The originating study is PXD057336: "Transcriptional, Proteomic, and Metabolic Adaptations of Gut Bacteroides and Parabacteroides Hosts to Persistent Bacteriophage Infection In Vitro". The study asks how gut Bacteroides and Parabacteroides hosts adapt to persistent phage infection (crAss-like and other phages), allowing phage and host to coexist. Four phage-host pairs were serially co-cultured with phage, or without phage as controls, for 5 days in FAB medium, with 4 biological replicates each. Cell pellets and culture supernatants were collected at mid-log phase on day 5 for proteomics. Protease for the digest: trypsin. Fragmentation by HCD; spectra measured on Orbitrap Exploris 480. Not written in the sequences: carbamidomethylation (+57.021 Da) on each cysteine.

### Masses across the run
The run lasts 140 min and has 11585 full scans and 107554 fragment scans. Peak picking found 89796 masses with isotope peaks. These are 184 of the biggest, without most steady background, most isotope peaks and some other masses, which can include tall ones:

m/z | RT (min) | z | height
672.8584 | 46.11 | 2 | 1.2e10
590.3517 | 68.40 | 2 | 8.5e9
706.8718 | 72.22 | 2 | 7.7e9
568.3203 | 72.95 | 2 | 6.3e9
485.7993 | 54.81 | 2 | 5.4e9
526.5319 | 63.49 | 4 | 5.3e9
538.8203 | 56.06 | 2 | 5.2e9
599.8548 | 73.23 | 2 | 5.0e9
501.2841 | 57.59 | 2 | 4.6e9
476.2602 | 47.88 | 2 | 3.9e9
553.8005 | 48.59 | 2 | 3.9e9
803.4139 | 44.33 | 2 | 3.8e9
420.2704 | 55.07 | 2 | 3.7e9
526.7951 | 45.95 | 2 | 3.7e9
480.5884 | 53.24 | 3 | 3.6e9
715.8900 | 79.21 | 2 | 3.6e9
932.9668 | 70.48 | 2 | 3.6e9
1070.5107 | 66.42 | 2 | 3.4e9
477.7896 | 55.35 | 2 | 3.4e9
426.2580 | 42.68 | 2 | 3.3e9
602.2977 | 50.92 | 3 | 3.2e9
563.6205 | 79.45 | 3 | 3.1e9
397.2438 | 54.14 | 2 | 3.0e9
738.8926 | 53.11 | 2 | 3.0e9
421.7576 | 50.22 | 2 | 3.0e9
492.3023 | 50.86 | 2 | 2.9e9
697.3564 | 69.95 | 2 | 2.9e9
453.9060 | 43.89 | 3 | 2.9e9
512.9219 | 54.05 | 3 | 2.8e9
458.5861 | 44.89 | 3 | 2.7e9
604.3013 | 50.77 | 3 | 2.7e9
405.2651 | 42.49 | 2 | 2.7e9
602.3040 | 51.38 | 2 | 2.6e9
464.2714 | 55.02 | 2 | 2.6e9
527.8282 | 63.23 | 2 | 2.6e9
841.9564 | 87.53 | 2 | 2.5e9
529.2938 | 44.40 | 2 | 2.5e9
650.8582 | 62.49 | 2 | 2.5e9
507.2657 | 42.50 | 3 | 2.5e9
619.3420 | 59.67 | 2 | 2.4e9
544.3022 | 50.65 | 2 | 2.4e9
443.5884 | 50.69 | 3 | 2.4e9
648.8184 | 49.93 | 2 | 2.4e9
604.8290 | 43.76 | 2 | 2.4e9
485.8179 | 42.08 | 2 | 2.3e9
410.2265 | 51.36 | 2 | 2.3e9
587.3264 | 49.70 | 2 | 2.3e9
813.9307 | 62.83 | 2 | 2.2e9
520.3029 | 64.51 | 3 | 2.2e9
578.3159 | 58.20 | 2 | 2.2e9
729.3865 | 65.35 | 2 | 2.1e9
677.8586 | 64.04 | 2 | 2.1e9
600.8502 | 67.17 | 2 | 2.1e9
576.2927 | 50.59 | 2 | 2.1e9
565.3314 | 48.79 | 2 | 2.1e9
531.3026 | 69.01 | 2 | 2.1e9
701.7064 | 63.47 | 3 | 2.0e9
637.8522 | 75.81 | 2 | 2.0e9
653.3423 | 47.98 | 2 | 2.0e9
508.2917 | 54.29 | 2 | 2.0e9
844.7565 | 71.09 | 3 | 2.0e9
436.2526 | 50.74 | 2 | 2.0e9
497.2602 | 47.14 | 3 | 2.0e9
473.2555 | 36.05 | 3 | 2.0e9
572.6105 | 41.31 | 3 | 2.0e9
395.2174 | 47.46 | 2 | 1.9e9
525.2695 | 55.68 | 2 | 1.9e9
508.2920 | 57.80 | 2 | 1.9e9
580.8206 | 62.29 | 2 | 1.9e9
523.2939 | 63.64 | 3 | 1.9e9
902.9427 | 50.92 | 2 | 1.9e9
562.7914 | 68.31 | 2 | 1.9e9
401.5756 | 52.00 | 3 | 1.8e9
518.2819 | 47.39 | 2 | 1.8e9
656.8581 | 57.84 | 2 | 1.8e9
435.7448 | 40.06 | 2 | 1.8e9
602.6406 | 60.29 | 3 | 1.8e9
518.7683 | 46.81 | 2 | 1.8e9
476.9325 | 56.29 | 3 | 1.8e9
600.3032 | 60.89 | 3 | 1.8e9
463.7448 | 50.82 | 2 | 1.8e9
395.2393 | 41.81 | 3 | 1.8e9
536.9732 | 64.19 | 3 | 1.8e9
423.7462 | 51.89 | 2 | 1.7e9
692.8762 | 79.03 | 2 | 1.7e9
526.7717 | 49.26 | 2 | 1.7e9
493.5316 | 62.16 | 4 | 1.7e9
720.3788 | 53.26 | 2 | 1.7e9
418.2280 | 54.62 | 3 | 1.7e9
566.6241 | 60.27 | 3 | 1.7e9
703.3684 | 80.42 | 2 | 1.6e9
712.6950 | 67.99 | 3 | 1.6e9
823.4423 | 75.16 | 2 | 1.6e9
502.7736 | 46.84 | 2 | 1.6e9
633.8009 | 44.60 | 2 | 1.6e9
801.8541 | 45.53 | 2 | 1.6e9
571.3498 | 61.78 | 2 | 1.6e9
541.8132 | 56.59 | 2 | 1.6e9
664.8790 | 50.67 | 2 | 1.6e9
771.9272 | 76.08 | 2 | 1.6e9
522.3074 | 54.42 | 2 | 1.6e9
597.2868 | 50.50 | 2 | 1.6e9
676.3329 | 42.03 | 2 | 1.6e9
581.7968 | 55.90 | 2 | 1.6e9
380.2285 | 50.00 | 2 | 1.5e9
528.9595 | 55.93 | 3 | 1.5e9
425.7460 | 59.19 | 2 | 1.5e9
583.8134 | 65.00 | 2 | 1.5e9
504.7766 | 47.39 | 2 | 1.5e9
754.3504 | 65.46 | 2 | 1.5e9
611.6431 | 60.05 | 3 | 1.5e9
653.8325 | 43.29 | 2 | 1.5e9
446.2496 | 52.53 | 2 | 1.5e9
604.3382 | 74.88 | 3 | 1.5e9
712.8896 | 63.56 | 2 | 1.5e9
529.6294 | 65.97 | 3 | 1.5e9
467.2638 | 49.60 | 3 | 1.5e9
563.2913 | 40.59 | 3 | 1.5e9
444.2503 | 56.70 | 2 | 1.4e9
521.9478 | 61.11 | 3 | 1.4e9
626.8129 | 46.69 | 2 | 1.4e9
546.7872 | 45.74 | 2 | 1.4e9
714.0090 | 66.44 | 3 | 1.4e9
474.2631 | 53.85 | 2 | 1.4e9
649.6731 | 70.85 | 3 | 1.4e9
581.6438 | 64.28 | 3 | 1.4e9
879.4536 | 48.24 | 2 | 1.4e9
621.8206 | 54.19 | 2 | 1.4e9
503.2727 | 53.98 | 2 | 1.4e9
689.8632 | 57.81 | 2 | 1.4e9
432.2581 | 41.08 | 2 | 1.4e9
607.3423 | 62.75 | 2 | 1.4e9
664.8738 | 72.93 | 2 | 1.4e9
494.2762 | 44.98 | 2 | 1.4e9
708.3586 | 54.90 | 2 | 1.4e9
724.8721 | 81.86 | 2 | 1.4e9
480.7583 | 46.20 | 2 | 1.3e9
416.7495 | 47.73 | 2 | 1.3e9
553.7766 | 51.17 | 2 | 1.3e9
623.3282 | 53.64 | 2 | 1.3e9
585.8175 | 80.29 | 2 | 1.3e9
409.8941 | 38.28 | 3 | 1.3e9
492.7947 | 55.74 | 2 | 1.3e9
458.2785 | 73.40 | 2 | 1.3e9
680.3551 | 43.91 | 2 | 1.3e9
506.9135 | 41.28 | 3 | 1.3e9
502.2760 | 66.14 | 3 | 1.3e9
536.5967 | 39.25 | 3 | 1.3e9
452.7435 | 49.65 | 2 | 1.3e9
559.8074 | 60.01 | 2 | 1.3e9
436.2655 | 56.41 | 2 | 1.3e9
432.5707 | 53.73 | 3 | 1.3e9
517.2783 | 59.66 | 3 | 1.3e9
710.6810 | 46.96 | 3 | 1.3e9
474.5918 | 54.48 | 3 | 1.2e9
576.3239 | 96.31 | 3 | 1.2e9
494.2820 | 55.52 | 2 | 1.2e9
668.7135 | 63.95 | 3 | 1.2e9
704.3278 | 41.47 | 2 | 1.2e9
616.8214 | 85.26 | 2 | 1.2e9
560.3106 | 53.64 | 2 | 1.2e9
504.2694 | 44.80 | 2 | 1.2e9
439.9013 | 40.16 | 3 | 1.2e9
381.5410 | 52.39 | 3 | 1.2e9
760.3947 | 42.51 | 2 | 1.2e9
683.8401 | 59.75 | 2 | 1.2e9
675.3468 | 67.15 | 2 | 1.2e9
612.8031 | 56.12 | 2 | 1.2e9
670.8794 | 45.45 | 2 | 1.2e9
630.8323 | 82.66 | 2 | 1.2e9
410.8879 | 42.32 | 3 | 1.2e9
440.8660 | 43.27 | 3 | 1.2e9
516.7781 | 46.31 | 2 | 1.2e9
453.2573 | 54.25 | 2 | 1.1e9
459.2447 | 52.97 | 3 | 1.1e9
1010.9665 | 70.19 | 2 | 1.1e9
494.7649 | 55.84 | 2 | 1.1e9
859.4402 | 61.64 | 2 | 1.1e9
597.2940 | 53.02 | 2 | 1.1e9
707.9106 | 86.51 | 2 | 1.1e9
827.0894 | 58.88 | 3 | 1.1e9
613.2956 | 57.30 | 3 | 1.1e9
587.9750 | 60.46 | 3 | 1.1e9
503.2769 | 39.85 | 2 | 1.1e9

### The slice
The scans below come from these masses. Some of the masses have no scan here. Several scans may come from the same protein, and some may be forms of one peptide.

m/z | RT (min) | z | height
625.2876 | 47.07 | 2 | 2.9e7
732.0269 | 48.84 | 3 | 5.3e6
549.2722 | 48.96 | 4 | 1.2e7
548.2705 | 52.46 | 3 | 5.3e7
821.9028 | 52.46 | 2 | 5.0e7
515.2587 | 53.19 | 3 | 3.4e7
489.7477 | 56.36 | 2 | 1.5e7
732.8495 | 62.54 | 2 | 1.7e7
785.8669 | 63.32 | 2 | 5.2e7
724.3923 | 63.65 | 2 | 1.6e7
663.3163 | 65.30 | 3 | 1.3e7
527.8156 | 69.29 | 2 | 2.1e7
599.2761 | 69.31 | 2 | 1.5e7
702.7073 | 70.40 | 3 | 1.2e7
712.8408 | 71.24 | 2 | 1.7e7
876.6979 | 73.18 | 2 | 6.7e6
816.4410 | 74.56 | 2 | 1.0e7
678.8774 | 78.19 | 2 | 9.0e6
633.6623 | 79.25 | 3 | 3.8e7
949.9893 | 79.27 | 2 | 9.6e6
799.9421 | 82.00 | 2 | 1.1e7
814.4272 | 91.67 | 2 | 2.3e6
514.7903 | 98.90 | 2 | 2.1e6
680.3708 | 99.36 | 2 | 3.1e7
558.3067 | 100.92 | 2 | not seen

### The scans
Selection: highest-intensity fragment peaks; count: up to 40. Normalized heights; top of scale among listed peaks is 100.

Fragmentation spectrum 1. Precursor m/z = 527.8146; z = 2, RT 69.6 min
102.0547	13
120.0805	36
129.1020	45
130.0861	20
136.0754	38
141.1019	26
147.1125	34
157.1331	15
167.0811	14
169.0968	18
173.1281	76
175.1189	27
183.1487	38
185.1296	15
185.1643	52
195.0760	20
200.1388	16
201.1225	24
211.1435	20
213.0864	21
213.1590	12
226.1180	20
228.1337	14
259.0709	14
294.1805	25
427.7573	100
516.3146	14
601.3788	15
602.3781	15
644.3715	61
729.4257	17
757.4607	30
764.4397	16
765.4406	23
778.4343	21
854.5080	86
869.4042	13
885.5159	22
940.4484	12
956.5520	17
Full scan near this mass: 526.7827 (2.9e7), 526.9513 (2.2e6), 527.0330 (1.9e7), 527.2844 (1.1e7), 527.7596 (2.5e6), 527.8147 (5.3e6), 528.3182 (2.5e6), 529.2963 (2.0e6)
Matched peaks: y1 at 175.12 | y4 at 516.31 | y5 at 644.37 | y6 at 757.46 | y7 at 854.51 | y7(2+) at 427.76 | b2 at 201.12 | a2 at 173.13 | imm E at 102.05
Ranked matches:
1. SIPLQEIVR, 0.99
Source protein: Fec operon regulator FecR (BILFYP9_02674, A0A6N2VK09, Bacteroides intestinalis)

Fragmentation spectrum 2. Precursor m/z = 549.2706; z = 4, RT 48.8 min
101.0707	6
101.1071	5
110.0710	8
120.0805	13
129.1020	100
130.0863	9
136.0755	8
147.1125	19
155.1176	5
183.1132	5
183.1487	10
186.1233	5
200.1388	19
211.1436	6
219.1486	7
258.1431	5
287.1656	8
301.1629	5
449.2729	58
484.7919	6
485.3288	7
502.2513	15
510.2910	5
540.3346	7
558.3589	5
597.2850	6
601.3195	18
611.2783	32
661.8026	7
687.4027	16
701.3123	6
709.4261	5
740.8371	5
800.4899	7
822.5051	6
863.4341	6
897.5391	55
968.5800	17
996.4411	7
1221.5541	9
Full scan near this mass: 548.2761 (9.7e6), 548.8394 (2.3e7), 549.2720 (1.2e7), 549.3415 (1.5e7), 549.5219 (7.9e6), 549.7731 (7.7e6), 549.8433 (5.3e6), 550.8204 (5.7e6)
Matched peaks: y1 at 147.11 | y5 at 597.29 | y8 at 996.44 | y10 at 1221.55 | y10(2+) at 611.28 | y11(2+) at 661.80 | y13(2+) at 740.84 | b5 at 502.25 | b6 at 601.32 | b6(2+) at 301.16 | y1-H2O at 129.10 | y1-NH3 at 130.09 | y2-H2O at 258.14 | imm Q at 101.07 | imm K at 101.11 | imm H at 110.07 | imm F at 120.08 | imm Y at 136.08
Ranked matches:
1. VHHGAVLGTTPQDFHYTGEK, 0.90
Source protein: Acyl-ACP--UDP-N-acetylglucosamine O-acyltransferase (EAJ06_10280, A0A415A4E8, Bacteroides intestinalis)

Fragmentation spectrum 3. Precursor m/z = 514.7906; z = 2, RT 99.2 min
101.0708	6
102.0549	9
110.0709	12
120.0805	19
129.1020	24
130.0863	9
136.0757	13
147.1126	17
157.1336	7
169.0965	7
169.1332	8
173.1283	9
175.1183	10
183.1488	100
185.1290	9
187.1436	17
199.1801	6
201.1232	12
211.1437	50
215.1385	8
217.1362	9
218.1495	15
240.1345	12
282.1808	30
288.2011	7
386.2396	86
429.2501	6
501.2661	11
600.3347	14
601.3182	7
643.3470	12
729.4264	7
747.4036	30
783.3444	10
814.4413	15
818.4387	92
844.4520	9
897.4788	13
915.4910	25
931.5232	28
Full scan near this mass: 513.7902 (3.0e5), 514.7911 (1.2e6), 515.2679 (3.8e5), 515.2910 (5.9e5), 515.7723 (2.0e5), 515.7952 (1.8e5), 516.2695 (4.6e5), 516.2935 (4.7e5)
Matched peaks: y1 at 147.11 | y2 at 218.15 | y4 at 386.24 | y5 at 501.27 | y6 at 600.33 | y7 at 747.40 | y8 at 818.44 | y9 at 931.52 | b2 at 211.14 | b3 at 282.18 | b4 at 429.25 | b6 at 643.35 | y1-H2O at 129.10 | y1-NH3 at 130.09 | y2-NH3 at 201.12 | a2 at 183.15 | internal-LA-CO at 157.13 | internal-PA at 169.10 | internal-LA at 185.13 | internal-PAA at 240.13 | imm F at 120.08
Ranked matches:
1. PLAFVDPAAK, 0.99
Source protein: Acyl-ACP--UDP-N-acetylglucosamine O-acyltransferase (EAJ06_10280, A0A415A4E8, Bacteroides intestinalis)

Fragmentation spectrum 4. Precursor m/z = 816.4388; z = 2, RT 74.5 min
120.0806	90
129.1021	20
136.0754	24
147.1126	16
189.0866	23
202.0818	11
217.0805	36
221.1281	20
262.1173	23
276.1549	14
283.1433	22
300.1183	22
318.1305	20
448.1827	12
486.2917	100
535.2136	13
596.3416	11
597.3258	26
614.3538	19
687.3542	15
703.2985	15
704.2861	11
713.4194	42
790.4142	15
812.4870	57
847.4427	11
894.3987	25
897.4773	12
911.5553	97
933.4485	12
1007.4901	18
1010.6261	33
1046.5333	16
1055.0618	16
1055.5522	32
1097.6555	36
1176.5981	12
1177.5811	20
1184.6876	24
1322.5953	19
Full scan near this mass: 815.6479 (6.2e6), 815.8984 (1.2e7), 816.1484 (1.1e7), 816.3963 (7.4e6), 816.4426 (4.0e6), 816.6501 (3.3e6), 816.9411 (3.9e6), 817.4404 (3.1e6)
Matched peaks: y1 at 147.11 | y2 at 276.15 | y4 at 486.29 | y5 at 614.35 | y6 at 713.42 | y7 at 812.49 | y8 at 911.56 | y9 at 1010.63 | y10 at 1097.66 | y11 at 1184.69 | b4 at 448.18 | b5 at 535.21 | y1-H2O at 129.10 | y5-H2O at 596.34 | y5-NH3 at 597.33 | b7-H2O at 703.30 | b7-NH3 at 704.29 | internal-NS at 202.08 | internal-FN at 262.12 | imm F at 120.08
Ranked matches:
1. ADFNSSVVVVQPIEK, 0.99
Source protein: Altronate oxidoreductase (uxaB, A0A6N2TWS0, Bacteroides intestinalis)

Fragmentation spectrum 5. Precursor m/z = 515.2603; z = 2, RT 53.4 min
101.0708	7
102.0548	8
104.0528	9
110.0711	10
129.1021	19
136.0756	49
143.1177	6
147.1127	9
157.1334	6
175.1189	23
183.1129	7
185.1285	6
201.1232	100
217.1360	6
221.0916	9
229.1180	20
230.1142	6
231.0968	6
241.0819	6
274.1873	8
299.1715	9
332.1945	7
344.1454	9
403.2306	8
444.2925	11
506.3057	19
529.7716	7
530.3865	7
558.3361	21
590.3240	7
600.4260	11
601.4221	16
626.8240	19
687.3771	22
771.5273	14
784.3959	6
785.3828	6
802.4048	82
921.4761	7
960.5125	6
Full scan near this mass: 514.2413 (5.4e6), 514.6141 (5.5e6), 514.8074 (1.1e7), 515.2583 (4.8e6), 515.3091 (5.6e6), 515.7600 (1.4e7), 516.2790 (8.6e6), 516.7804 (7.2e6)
Matched peaks: nothing assigned
Ranked matches: not identified
Seems to contain ions of: DLDENGIVR (2+), giving y1 at 175.12 | b2 at 229.12 | y2 at 274.19 | b3 at 344.15 | y4 at 444.29 | y5 at 558.34 | y6 at 687.38 | y7 at 802.40

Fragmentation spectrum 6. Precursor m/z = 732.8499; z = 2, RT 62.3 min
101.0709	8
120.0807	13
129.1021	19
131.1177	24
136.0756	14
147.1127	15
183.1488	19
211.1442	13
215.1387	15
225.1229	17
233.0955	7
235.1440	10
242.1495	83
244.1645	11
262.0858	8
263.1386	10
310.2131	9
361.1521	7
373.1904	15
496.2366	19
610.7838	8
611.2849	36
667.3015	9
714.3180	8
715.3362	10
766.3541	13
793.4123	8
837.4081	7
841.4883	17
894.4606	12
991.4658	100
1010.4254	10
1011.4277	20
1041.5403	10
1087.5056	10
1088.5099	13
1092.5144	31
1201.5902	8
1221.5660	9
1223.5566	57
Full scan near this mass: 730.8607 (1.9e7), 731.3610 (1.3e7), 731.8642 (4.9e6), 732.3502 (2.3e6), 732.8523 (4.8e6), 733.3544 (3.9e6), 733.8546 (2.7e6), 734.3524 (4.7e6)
Matched peaks: y1 at 147.11 | y6 at 766.35 | y8 at 991.47 | y8(2+) at 496.24 | y9 at 1092.51 | y10 at 1223.56 | b2 at 242.15 | b3 at 373.19 | y1-H2O at 129.10 | y11-H2O(2+) at 667.30 | b2-NH3 at 225.12 | internal-MT at 233.10 | internal-QMT at 361.15 | internal-PQSSWQ at 714.32 | imm Q at 101.07
Ranked matches:
1. IQMTPQSSWQMK, 0.90
Source protein: DUF3256 family protein (DWX27_08945, A0AAQ0LNS1, Bacteroides intestinalis)

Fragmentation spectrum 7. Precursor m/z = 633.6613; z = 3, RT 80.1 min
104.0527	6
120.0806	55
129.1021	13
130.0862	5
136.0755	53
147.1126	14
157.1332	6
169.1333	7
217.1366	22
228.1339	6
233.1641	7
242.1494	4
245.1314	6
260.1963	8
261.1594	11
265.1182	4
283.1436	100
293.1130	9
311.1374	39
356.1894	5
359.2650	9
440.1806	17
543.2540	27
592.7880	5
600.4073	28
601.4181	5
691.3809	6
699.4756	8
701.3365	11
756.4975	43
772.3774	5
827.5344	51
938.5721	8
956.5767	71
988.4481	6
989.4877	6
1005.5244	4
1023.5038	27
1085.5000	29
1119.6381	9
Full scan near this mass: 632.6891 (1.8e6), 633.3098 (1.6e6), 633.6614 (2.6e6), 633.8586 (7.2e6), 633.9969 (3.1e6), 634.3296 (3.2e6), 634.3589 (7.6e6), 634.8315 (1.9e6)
Matched peaks: y5 at 701.34 | y6 at 772.38 | y8 at 988.45 | y9 at 1085.50 | y9(2+) at 543.25 | y10(2+) at 592.79 | b3 at 242.15 | b4 at 356.19 | imm F at 120.08 | imm Y at 136.08
Ranked matches:
1. AGLNVLFVPSEAPYHER, 0.90
Source protein: Altronate oxidoreductase (uxaB, A0A6N2TWS0, Bacteroides intestinalis)
Likely co-fragmented peptide: FYEAGVGAIVLK (2+), giving y1 at 147.11 | y2 at 260.20 | b2 at 311.14 | y3 at 359.27 | b3 at 440.18 | y6 at 600.41 | y7 at 699.48 | y8 at 756.50 | y9 at 827.53 | y10 at 956.58 | y11 at 1119.64

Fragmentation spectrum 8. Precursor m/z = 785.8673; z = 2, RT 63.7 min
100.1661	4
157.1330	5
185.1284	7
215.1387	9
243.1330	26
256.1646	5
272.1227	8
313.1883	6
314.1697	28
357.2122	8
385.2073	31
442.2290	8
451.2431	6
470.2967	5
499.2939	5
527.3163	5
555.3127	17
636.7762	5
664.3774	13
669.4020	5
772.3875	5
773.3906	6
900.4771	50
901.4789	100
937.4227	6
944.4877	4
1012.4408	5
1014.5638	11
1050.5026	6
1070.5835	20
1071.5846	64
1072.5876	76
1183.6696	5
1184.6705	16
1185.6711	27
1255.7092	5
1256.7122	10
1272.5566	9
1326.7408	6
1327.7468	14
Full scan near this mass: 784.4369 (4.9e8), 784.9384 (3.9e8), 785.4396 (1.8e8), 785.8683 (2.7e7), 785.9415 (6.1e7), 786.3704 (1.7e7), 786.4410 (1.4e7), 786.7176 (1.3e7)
Matched peaks: y8 at 1012.44 | y10 at 1272.56 | y10(2+) at 636.78 | b2 at 185.13 | a2 at 157.13
Ranked matches:
1. ALNPYTQNDEFMK, 0.90
Source protein: Altronate oxidoreductase (uxaB, A0A6N2TWS0, Bacteroides intestinalis)
Likely co-fragmented peptide: LEAAIGIPEEELRK (2+), giving b2 at 243.13 | b3 at 314.17 | b4 at 385.21 | b6 at 555.31 | y7 at 900.48 | y9 at 1070.58 | y10 at 1183.67

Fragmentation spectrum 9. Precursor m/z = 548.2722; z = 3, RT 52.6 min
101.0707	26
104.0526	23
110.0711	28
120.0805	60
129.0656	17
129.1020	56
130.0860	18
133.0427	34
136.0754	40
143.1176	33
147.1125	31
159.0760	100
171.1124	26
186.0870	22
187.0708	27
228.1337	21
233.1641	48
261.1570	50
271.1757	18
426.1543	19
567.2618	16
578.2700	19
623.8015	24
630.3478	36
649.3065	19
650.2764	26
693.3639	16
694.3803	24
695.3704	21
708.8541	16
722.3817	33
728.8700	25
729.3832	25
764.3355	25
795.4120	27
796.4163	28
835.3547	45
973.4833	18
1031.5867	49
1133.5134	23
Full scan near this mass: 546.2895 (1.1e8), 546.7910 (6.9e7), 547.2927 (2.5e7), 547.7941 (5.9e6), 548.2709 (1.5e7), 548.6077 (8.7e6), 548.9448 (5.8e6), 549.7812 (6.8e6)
Matched peaks: y1 at 147.11 | y2 at 261.16 | y6 at 722.38 | y9 at 1031.59 | y12(2+) at 728.87 | b2 at 187.07 | y1-H2O at 129.10 | y1-NH3 at 130.09 | a2 at 159.08 | internal-CQH at 426.15 | imm Q at 101.07 | imm H at 110.07 | imm C(cam) at 133.04 | imm Y at 136.08
Ranked matches:
1. DACQHPVIGQYINK, 0.90
Source protein: Altronate oxidoreductase (uxaB, A0A6N2TWS0, Bacteroides intestinalis)

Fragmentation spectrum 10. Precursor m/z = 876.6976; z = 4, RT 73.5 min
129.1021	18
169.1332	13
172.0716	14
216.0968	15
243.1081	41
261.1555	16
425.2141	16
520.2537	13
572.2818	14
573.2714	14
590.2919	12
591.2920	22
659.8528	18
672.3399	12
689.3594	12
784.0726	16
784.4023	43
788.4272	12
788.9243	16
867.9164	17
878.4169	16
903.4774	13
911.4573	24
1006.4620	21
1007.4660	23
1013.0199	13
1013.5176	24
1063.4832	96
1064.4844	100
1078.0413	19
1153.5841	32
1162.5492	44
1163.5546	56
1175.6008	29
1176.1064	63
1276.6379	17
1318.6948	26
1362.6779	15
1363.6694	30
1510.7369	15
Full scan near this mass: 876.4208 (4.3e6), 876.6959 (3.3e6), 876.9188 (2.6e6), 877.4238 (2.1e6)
Matched peaks: nothing assigned
Ranked matches: no peptide assigned
Seems to contain ions of: NGAFSLVGGGDSVACVNK (2+), giving b2 at 172.07 | b3 at 243.11 | y2 at 261.16 | y4 at 520.25 | b6 at 590.29 | y5 at 591.29 | b7 at 689.36 | y10 at 1006.46 | y11 at 1063.48 | y12 at 1162.55

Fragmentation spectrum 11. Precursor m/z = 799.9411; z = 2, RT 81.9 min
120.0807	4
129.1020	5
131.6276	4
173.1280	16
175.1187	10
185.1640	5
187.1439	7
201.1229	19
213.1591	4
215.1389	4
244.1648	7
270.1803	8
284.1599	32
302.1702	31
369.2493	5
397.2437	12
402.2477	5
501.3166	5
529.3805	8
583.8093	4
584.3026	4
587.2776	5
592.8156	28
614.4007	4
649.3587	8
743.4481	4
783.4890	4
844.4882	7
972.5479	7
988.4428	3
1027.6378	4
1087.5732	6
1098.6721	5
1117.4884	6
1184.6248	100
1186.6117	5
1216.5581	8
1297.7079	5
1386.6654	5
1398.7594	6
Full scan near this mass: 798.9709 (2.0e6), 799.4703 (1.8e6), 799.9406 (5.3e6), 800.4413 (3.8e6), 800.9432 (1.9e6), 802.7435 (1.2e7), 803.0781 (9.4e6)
Matched peaks: y1 at 175.12 | y3 at 402.25 | y4 at 501.32 | y5 at 614.40 | y6 at 743.45 | y7 at 844.49 | y8 at 972.55 | y9 at 1087.57 | y10 at 1184.62 | y10(2+) at 592.82 | y11 at 1297.71 | y11(2+) at 649.36 | y12 at 1398.76 | b2 at 201.12 | b3 at 302.17 | y10-H2O(2+) at 583.81 | y10-NH3(2+) at 584.30 | b3-H2O at 284.16 | b4-H2O at 397.24 | a2 at 173.13 | internal-IV-CO at 185.16 | internal-TL-CO at 187.14 | internal-IV at 213.16 | internal-TL at 215.14
Ranked matches:
1. TVTLPDQTEIVLNR, 0.85
2. something else, 0.15

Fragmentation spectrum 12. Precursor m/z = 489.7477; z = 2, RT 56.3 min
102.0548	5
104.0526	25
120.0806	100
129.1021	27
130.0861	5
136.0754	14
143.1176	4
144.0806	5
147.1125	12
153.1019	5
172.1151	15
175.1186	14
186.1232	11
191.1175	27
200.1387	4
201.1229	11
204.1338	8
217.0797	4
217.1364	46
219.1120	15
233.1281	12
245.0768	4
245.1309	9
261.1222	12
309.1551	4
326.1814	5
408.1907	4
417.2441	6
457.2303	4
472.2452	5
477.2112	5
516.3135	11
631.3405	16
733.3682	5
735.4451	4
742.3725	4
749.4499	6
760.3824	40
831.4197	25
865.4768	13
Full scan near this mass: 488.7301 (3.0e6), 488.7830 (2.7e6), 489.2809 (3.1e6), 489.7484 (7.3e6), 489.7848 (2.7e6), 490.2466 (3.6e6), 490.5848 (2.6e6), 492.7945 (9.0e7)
Matched peaks: y1 at 175.12 | y3 at 417.24 | y4 at 516.31 | y5 at 631.34 | y6 at 760.38 | y7 at 831.42 | b2 at 219.11 | y6-H2O at 742.37 | a2 at 191.12 | internal-ED-CO at 217.08 | internal-ED at 245.08 | internal-EDVL at 457.23 | imm E at 102.05 | imm F at 120.08
Ranked matches:
1. FAEDVLER, 0.99
Source protein: Altronate oxidoreductase (uxaB, A0A6N2TWS0, Bacteroides intestinalis)

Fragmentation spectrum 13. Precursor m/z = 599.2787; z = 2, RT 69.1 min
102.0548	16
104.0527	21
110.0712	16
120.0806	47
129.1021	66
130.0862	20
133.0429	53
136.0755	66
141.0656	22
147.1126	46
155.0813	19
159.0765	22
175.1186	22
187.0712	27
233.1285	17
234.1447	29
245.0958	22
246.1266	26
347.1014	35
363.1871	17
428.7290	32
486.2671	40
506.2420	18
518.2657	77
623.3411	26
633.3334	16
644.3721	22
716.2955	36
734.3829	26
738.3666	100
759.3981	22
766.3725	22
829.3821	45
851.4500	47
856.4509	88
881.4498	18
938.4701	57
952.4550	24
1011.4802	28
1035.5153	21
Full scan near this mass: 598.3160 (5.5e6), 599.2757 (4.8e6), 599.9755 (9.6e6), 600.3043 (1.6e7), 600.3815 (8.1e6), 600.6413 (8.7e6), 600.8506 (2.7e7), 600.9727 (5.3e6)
Matched peaks: y1 at 147.11 | y2 at 234.14 | y3 at 363.19 | y5 at 623.34 | y6 at 738.37 | y7 at 851.45 | y8 at 1011.48 | y8(2+) at 506.24 | b2 at 187.07 | b3 at 347.10 | y1-H2O at 129.10 | y1-NH3 at 130.09 | a2 at 159.08 | imm E at 102.05 | imm F at 120.08 | imm C(cam) at 133.04
Ranked matches:
1. ADCIDFLESK, 0.99
Source protein: DUF3256 family protein (DWX27_08945, A0AAQ0LNS1, Bacteroides intestinalis)

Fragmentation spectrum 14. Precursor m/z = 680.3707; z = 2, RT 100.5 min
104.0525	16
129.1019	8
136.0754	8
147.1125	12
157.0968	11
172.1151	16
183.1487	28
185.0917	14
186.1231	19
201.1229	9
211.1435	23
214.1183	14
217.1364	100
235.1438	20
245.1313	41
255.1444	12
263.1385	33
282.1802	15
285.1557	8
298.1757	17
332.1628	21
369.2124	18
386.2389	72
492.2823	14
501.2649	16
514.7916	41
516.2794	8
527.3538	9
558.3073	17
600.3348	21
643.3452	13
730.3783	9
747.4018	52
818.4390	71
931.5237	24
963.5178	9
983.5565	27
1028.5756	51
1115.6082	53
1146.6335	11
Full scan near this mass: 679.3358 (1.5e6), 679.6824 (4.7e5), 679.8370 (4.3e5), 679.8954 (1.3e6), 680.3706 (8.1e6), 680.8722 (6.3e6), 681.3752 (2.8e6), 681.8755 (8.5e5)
Compared with scan 3, the neutral mass is about 331.16 Da heavier. The peaks in common include that scan's y1, y4, y5, y6, y7, y8 and y9.
Matched peaks: y1 at 147.11 | y4 at 386.24 | y5 at 501.26 | y6 at 600.33 | y7 at 747.40 | y8 at 818.44 | y9 at 931.52 | y10 at 1028.58 | y10(2+) at 514.79 | y11 at 1115.61 | y11(2+) at 558.31 | b2 at 245.13 | b3 at 332.16 | y1-H2O at 129.10 | y2-NH3 at 201.12 | y4-NH3 at 369.21 | y7-NH3 at 730.38 | a2 at 217.14 | internal-SP-CO at 157.10 | internal-PL-CO at 183.15 | internal-SP at 185.09 | internal-PL at 211.14 | internal-PLA at 282.18 | internal-ISP at 298.18 | internal-PLAFVD at 643.35 | imm M at 104.05
Ranked matches:
1. MISPLAFVDPAAK, 0.99
Source protein: Acyl-ACP--UDP-N-acetylglucosamine O-acyltransferase (EAJ06_10280, A0A415A4E8, Bacteroides intestinalis)

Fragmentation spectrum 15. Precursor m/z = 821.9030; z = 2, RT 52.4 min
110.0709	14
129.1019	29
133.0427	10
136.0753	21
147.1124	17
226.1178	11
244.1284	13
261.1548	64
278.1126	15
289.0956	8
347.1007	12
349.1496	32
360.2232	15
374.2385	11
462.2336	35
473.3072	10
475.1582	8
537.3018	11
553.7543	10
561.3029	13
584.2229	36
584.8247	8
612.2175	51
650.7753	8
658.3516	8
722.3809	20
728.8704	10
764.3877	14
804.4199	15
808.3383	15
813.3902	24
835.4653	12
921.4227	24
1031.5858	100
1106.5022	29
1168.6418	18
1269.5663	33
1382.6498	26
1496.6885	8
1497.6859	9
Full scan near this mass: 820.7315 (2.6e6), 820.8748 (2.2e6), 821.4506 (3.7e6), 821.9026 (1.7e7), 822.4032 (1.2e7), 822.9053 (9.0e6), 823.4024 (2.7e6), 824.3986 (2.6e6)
The same neutral mass as scan 9, in a different charge state and at about the same time. Recurring here: scan 9's y1, y2, y6, y9 and y12(2+).
Matched peaks: y1 at 147.11 | y2 at 261.15 | y3 at 374.24 | y4 at 537.30 | y6 at 722.38 | y7 at 835.47 | y9 at 1031.59 | y10 at 1168.64 | y10(2+) at 584.82 | y12(2+) at 728.87 | y13(2+) at 764.39 | b3 at 347.10 | b4 at 475.16 | b5 at 612.22 | b7 at 808.34 | b8 at 921.42 | b10 at 1106.50 | b10(2+) at 553.75 | b11 at 1269.57 | b12 at 1382.65 | b13 at 1496.69 | y1-H2O at 129.10 | y2-NH3 at 244.13 | a5 at 584.22 | precursor-NH3(2+) at 813.39 | internal-CQ at 289.10 | internal-GQY at 349.15 | internal-IGQY at 462.23 | internal-PVIGQY at 658.35 | imm H at 110.07 | imm C(cam) at 133.04 | imm Y at 136.08 | b13 isotope at 1497.69
Ranked matches:
1. DACQHPVIGQYINK, 0.99
Source protein: Altronate oxidoreductase (uxaB, A0A6N2TWS0, Bacteroides intestinalis)

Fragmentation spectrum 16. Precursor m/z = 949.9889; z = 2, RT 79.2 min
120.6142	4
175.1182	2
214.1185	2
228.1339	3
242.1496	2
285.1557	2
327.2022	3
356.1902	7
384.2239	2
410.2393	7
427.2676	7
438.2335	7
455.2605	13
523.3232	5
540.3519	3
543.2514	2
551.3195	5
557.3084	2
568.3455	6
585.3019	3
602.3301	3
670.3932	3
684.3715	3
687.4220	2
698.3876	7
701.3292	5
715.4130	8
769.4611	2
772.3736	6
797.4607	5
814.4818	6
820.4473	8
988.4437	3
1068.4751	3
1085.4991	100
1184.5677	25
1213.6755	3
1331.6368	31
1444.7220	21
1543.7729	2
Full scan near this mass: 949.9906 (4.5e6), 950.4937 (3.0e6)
Same neutral mass as scan 7, at another charge. Recurring here: that scan's b3, b4, y5, y6, y8, y9 and y9(2+).
Matched peaks: y1 at 175.12 | y5 at 701.33 | y6 at 772.37 | y8 at 988.44 | y9 at 1085.50 | y9(2+) at 543.25 | y10 at 1184.57 | y11 at 1331.64 | y12 at 1444.72 | y13 at 1543.77 | b3 at 242.15 | b4 at 356.19 | b5 at 455.26 | b6 at 568.35 | b7 at 715.41 | b8 at 814.48 | y9-NH3 at 1068.48 | b5-NH3 at 438.23 | b6-NH3 at 551.32 | b7-NH3 at 698.39 | b8-NH3 at 797.46 | a5 at 427.27 | a6 at 540.35 | a7 at 687.42 | internal-NV at 214.12 | internal-LN at 228.13 | internal-GLN at 285.16 | internal-LNV at 327.20 | internal-GLNV at 384.22
Ranked matches:
1. AGLNVLFVPSEAPYHER, 0.99
Source protein: Altronate oxidoreductase (uxaB, A0A6N2TWS0, Bacteroides intestinalis)

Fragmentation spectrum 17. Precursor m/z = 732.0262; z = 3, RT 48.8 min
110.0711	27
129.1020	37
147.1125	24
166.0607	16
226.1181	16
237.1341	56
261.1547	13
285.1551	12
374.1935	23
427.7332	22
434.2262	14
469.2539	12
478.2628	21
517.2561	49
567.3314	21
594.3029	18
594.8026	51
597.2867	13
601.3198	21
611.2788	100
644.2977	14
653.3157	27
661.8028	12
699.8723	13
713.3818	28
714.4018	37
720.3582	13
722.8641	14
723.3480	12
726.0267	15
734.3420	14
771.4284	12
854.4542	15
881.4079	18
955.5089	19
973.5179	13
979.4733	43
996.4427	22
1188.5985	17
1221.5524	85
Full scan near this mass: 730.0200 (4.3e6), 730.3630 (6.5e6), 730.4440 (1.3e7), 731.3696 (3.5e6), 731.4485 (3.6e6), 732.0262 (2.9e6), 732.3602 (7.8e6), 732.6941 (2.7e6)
The same neutral mass as scan 2, in a different charge state and at about the same time. Shared peaks include scan 2's b6, y1, y5, y8, y10, y10(2+) and y11(2+).
Matched peaks: y1 at 147.11 | y4 at 434.23 | y5 at 597.29 | y6 at 734.34 | y7 at 881.41 | y8 at 996.44 | y10 at 1221.55 | y10(2+) at 611.28 | y11(2+) at 661.80 | y18(2+) at 979.47 | y18(3+) at 653.32 | b2 at 237.13 | b3 at 374.19 | b6 at 601.32 | b7 at 714.40 | b8 at 771.43 | b10 at 973.52 | y1-H2O at 129.10 | b9-H2O at 854.45 | b9-H2O(2+) at 427.73 | b10-H2O at 955.51 | b10-H2O(2+) at 478.26 | precursor-H2O(3+) at 726.03 | internal-PQ at 226.12 | imm H at 110.07
Ranked matches:
1. VHHGAVLGTTPQDFHYTGEK, 0.99
Source protein: Acyl-ACP--UDP-N-acetylglucosamine O-acyltransferase (EAJ06_10280, A0A415A4E8, Bacteroides intestinalis)

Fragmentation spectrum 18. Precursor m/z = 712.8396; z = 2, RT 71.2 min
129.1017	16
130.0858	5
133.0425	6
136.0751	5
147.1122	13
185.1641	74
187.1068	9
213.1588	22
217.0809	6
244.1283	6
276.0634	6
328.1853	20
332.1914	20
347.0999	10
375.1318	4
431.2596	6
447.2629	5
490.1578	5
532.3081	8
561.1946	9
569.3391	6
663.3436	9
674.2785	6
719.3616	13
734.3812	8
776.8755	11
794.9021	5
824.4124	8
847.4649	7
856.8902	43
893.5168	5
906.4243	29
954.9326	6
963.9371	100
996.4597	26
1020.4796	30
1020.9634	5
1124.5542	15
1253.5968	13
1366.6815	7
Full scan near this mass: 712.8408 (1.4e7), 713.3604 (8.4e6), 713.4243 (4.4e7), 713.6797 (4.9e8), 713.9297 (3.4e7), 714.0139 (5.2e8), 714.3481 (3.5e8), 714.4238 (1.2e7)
Matched peaks: y5 at 663.34 | y6 at 734.38 | y7 at 847.46 | b2 at 217.08 | imm Y at 136.08
Ranked matches:
1. SEMTELAPDYIR, 0.90
Source protein: DUF3256 family protein (DWX27_08945, A0AAQ0LNS1, Bacteroides intestinalis)
Likely co-fragmented peptide: VLDVCDALEKGDYETVGQK (3+), giving y1 at 147.11 | b2 at 213.16 | b3 at 328.19 | y3 at 332.19 | y4 at 431.26 | y5 at 532.31 | y7 at 824.41 | y9 at 996.46 | y10 at 1124.55 | y11 at 1253.60 | y12 at 1366.68

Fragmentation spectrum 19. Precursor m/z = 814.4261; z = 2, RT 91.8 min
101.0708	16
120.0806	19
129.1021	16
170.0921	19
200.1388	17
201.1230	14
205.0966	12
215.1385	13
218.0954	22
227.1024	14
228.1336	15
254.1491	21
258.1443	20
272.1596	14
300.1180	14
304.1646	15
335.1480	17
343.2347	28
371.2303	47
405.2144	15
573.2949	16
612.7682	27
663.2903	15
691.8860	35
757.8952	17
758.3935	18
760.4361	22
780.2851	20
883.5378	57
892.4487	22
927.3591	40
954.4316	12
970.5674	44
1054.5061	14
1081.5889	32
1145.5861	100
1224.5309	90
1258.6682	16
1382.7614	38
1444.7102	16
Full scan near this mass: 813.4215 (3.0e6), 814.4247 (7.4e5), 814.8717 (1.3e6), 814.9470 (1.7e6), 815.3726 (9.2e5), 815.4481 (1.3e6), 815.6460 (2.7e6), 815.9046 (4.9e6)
Matched peaks: y8 at 883.54 | y9 at 970.57 | y13 at 1382.76 | y13(2+) at 691.89 | a2 at 218.10
Ranked matches:
1. NMPDSLSPLLTAVNR, 0.60
2. something else, 0.40
Source protein: DUF3256 family protein (DWX27_08945, A0AAQ0LNS1, Bacteroides intestinalis), if the peptide is right
Likely co-fragmented peptide: FGVTPSIFGDASDCR (2+), giving b2 at 205.10 | b3 at 304.16 | y2 at 335.15 | b4 at 405.21 | y8 at 927.36 | y11 at 1224.53

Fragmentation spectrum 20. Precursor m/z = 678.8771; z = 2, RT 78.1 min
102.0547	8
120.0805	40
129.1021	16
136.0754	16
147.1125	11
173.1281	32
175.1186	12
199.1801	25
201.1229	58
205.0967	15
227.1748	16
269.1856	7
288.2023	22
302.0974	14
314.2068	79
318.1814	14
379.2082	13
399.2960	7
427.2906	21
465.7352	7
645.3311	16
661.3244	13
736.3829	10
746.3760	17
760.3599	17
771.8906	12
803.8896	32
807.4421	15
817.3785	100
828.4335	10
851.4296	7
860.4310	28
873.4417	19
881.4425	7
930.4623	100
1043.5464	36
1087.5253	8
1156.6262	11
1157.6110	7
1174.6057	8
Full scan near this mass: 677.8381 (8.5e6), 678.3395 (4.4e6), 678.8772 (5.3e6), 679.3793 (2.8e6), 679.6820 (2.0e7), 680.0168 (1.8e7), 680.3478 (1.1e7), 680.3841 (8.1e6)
Matched peaks: y1 at 175.12 | y2 at 288.20 | y5 at 645.33 | y6 at 760.36 | y7 at 817.38 | y8 at 930.46 | y8(2+) at 465.74 | y9 at 1043.55 | y10 at 1156.63 | b2 at 201.12 | b3 at 314.21 | b4 at 427.29 | a2 at 173.13 | a4 at 399.30 | internal-LL-CO at 199.18 | internal-LL at 227.17
Ranked matches:
1. SLLIIGDQNDIR, 0.99
Source protein: Acyl-ACP--UDP-N-acetylglucosamine O-acyltransferase (EAJ06_10280, A0A415A4E8, Bacteroides intestinalis)
Likely co-fragmented peptide: FGILDGLM[Oxidation]TTVHSTTATQK (3+), giving y1 at 147.11 | b2 at 205.10 | b3 at 318.18 | y7 at 736.38 | y8 at 873.44 | y11 at 1174.61

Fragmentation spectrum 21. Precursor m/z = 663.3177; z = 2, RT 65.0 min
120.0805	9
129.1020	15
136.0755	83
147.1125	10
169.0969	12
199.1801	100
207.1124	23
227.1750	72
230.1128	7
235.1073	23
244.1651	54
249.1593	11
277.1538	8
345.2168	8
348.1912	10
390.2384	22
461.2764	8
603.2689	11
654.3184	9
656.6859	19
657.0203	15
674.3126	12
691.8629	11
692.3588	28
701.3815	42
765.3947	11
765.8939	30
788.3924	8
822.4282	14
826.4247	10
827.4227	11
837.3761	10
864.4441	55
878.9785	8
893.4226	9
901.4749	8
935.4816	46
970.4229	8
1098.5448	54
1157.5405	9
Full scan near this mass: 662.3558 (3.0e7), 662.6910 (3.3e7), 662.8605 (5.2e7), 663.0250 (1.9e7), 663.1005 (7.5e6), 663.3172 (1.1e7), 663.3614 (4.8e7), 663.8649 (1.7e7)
Matched peaks: y1 at 147.11 | y3 at 345.22 | y8 at 970.42 | b2 at 227.18 | y1-H2O at 129.10 | y7-H2O at 837.38 | a2 at 199.18 | precursor-H2O(2+) at 654.32 | imm F at 120.08
Ranked matches:
1. IIEDEFM[Oxidation]SPTK, 0.50
2. something else, 0.50
Source protein: SusC/RagA family TonB-linked outer membrane protein (DWW10_10320, A0A412Y9A3, Bacteroides intestinalis), if the peptide is right
Likely co-fragmented peptide: LLYAYGEATVPK (2+), giving y2 at 244.17 | b3 at 390.24 | b4 at 461.28 | y7 at 701.38 | y8 at 864.44 | y9 at 935.48 | y10 at 1098.54

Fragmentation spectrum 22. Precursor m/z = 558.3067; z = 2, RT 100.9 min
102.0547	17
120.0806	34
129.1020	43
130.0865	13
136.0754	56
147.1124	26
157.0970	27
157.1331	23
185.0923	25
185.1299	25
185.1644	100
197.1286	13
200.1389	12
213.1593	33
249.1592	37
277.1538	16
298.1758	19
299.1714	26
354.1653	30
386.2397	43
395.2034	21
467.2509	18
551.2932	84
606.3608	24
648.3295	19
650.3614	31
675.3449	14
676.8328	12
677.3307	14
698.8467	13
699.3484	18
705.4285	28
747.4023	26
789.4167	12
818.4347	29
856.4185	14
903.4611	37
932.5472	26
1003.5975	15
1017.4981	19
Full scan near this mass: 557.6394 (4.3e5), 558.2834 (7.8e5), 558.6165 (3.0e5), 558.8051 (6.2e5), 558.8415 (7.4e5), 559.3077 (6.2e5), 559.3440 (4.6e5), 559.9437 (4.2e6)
Relative to scan 3, the neutral mass is about 87.03 Da heavier. The peaks in common include that scan's y1, y4, y7 and y8. Shifted by that mass: that scan's b2 to 298.18 (b3 here).
Matched peaks: y1 at 147.11 | y4 at 386.24 | y7 at 747.40 | y8 at 818.43 | b2 at 185.09 | b3 at 298.18 | y1-H2O at 129.10 | y1-NH3 at 130.09 | y2-H2O at 200.14 | a2 at 157.10 | imm F at 120.08
Ranked matches:
1. SPLAFVDPAAK, 0.99
Source protein: Acyl-ACP--UDP-N-acetylglucosamine O-acyltransferase (EAJ06_10280, A0A415A4E8, Bacteroides intestinalis)

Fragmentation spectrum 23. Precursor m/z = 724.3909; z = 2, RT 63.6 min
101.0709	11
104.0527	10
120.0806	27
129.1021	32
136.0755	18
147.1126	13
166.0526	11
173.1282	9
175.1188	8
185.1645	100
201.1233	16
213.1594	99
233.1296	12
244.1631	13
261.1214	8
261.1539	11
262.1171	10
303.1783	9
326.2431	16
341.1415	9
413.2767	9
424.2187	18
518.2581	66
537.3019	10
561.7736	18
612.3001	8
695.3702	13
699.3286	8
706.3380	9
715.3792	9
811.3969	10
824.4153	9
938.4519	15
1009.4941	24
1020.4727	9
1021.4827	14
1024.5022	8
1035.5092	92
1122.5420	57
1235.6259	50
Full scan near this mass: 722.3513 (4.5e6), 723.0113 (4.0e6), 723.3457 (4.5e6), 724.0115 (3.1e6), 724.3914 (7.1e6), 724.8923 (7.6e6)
Matched peaks: y1 at 147.11 | y2 at 261.15 | y3 at 424.22 | y4 at 537.30 | y6 at 695.37 | y7 at 824.42 | y8 at 938.45 | y9 at 1035.51 | y9(2+) at 518.26 | y10 at 1122.54 | y10(2+) at 561.77 | y11 at 1235.63 | b2 at 213.16 | b3 at 326.24 | b4 at 413.28 | y1-H2O at 129.10 | a2 at 185.16 | internal-LS-CO at 173.13 | internal-LS at 201.12 | internal-PNESAI at 612.30 | imm Y at 136.08
Ranked matches:
1. LVLSPNESAIYNK, 0.99
Source protein: Fec operon regulator FecR (BILFYP9_02674, A0A6N2VK09, Bacteroides intestinalis)

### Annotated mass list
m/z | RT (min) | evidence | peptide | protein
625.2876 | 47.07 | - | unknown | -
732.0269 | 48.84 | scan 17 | VHHGAVLGTTPQDFHYTGEK | Acyl-ACP--UDP-N-acetylglucosamine O-acyltransferase (A0A415A4E8)
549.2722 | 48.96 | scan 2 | VHHGAVLGTTPQDFHYTGEK | Acyl-ACP--UDP-N-acetylglucosamine O-acyltransferase (A0A415A4E8)
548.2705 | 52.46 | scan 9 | DACQHPVIGQYINK | uxaB
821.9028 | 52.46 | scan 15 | DACQHPVIGQYINK | uxaB
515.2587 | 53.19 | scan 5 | unknown | -
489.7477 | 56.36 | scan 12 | FAEDVLER | uxaB
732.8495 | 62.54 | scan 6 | IQMTPQSSWQMK | DUF3256 family protein (A0AAQ0LNS1)
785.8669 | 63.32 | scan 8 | ALNPYTQNDEFMK | uxaB
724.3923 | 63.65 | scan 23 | LVLSPNESAIYNK | Fec operon regulator FecR (A0A6N2VK09)
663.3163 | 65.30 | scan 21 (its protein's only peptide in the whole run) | IIEDEFM[Oxidation]SPTK (uncertain) | SusC/RagA family TonB-linked outer membrane protein (A0A412Y9A3), if the peptide is right (rests on one peptide)
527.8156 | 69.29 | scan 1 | SIPLQEIVR | Fec operon regulator FecR (A0A6N2VK09)
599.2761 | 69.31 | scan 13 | ADCIDFLESK | DUF3256 family protein (A0AAQ0LNS1)
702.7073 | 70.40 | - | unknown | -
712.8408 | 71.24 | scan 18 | SEMTELAPDYIR | DUF3256 family protein (A0AAQ0LNS1)
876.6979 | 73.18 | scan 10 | unknown | -
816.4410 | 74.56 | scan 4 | ADFNSSVVVVQPIEK | uxaB
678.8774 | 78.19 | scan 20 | SLLIIGDQNDIR | Acyl-ACP--UDP-N-acetylglucosamine O-acyltransferase (A0A415A4E8)
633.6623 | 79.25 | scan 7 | AGLNVLFVPSEAPYHER | uxaB
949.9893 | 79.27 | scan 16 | AGLNVLFVPSEAPYHER | uxaB
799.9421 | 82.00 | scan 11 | TVTLPDQTEIVLNR | -
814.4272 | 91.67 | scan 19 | NMPDSLSPLLTAVNR (uncertain) | DUF3256 family protein (A0AAQ0LNS1), if the peptide is right
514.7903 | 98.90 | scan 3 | PLAFVDPAAK | Acyl-ACP--UDP-N-acetylglucosamine O-acyltransferase (A0A415A4E8)
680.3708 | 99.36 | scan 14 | MISPLAFVDPAAK | Acyl-ACP--UDP-N-acetylglucosamine O-acyltransferase (A0A415A4E8)
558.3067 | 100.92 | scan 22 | SPLAFVDPAAK | Acyl-ACP--UDP-N-acetylglucosamine O-acyltransferase (A0A415A4E8)

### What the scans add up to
- Scans 1 and 23: 2 peptides of Fec operon regulator FecR (BILFYP9_02674, A0A6N2VK09, Bacteroides intestinalis). These scans cover residues 184-196 and 224-232 of its 293 residues.
- Scans 2, 3, 14, 17, 20 and 22: 5 peptides of Acyl-ACP--UDP-N-acetylglucosamine O-acyltransferase (EAJ06_10280, A0A415A4E8, Bacteroides intestinalis). These scans cover residues 1-13 and 56-87 of its 255 residues.
- Scans 4, 7, 8, 9, 12, 15 and 16: 5 peptides of Altronate oxidoreductase (uxaB, A0A6N2TWS0, Bacteroides intestinalis). These scans cover residues 42-56, 94-106, 263-279, 305-318 and 338-345 of its 479 residues.
- Scans 6, 13 and 18: 3 peptides of DUF3256 family protein (DWX27_08945, A0AAQ0LNS1, Bacteroides intestinalis). These scans cover residues 45-54 and 67-90 of its 218 residues. Scan 19 may belong here too.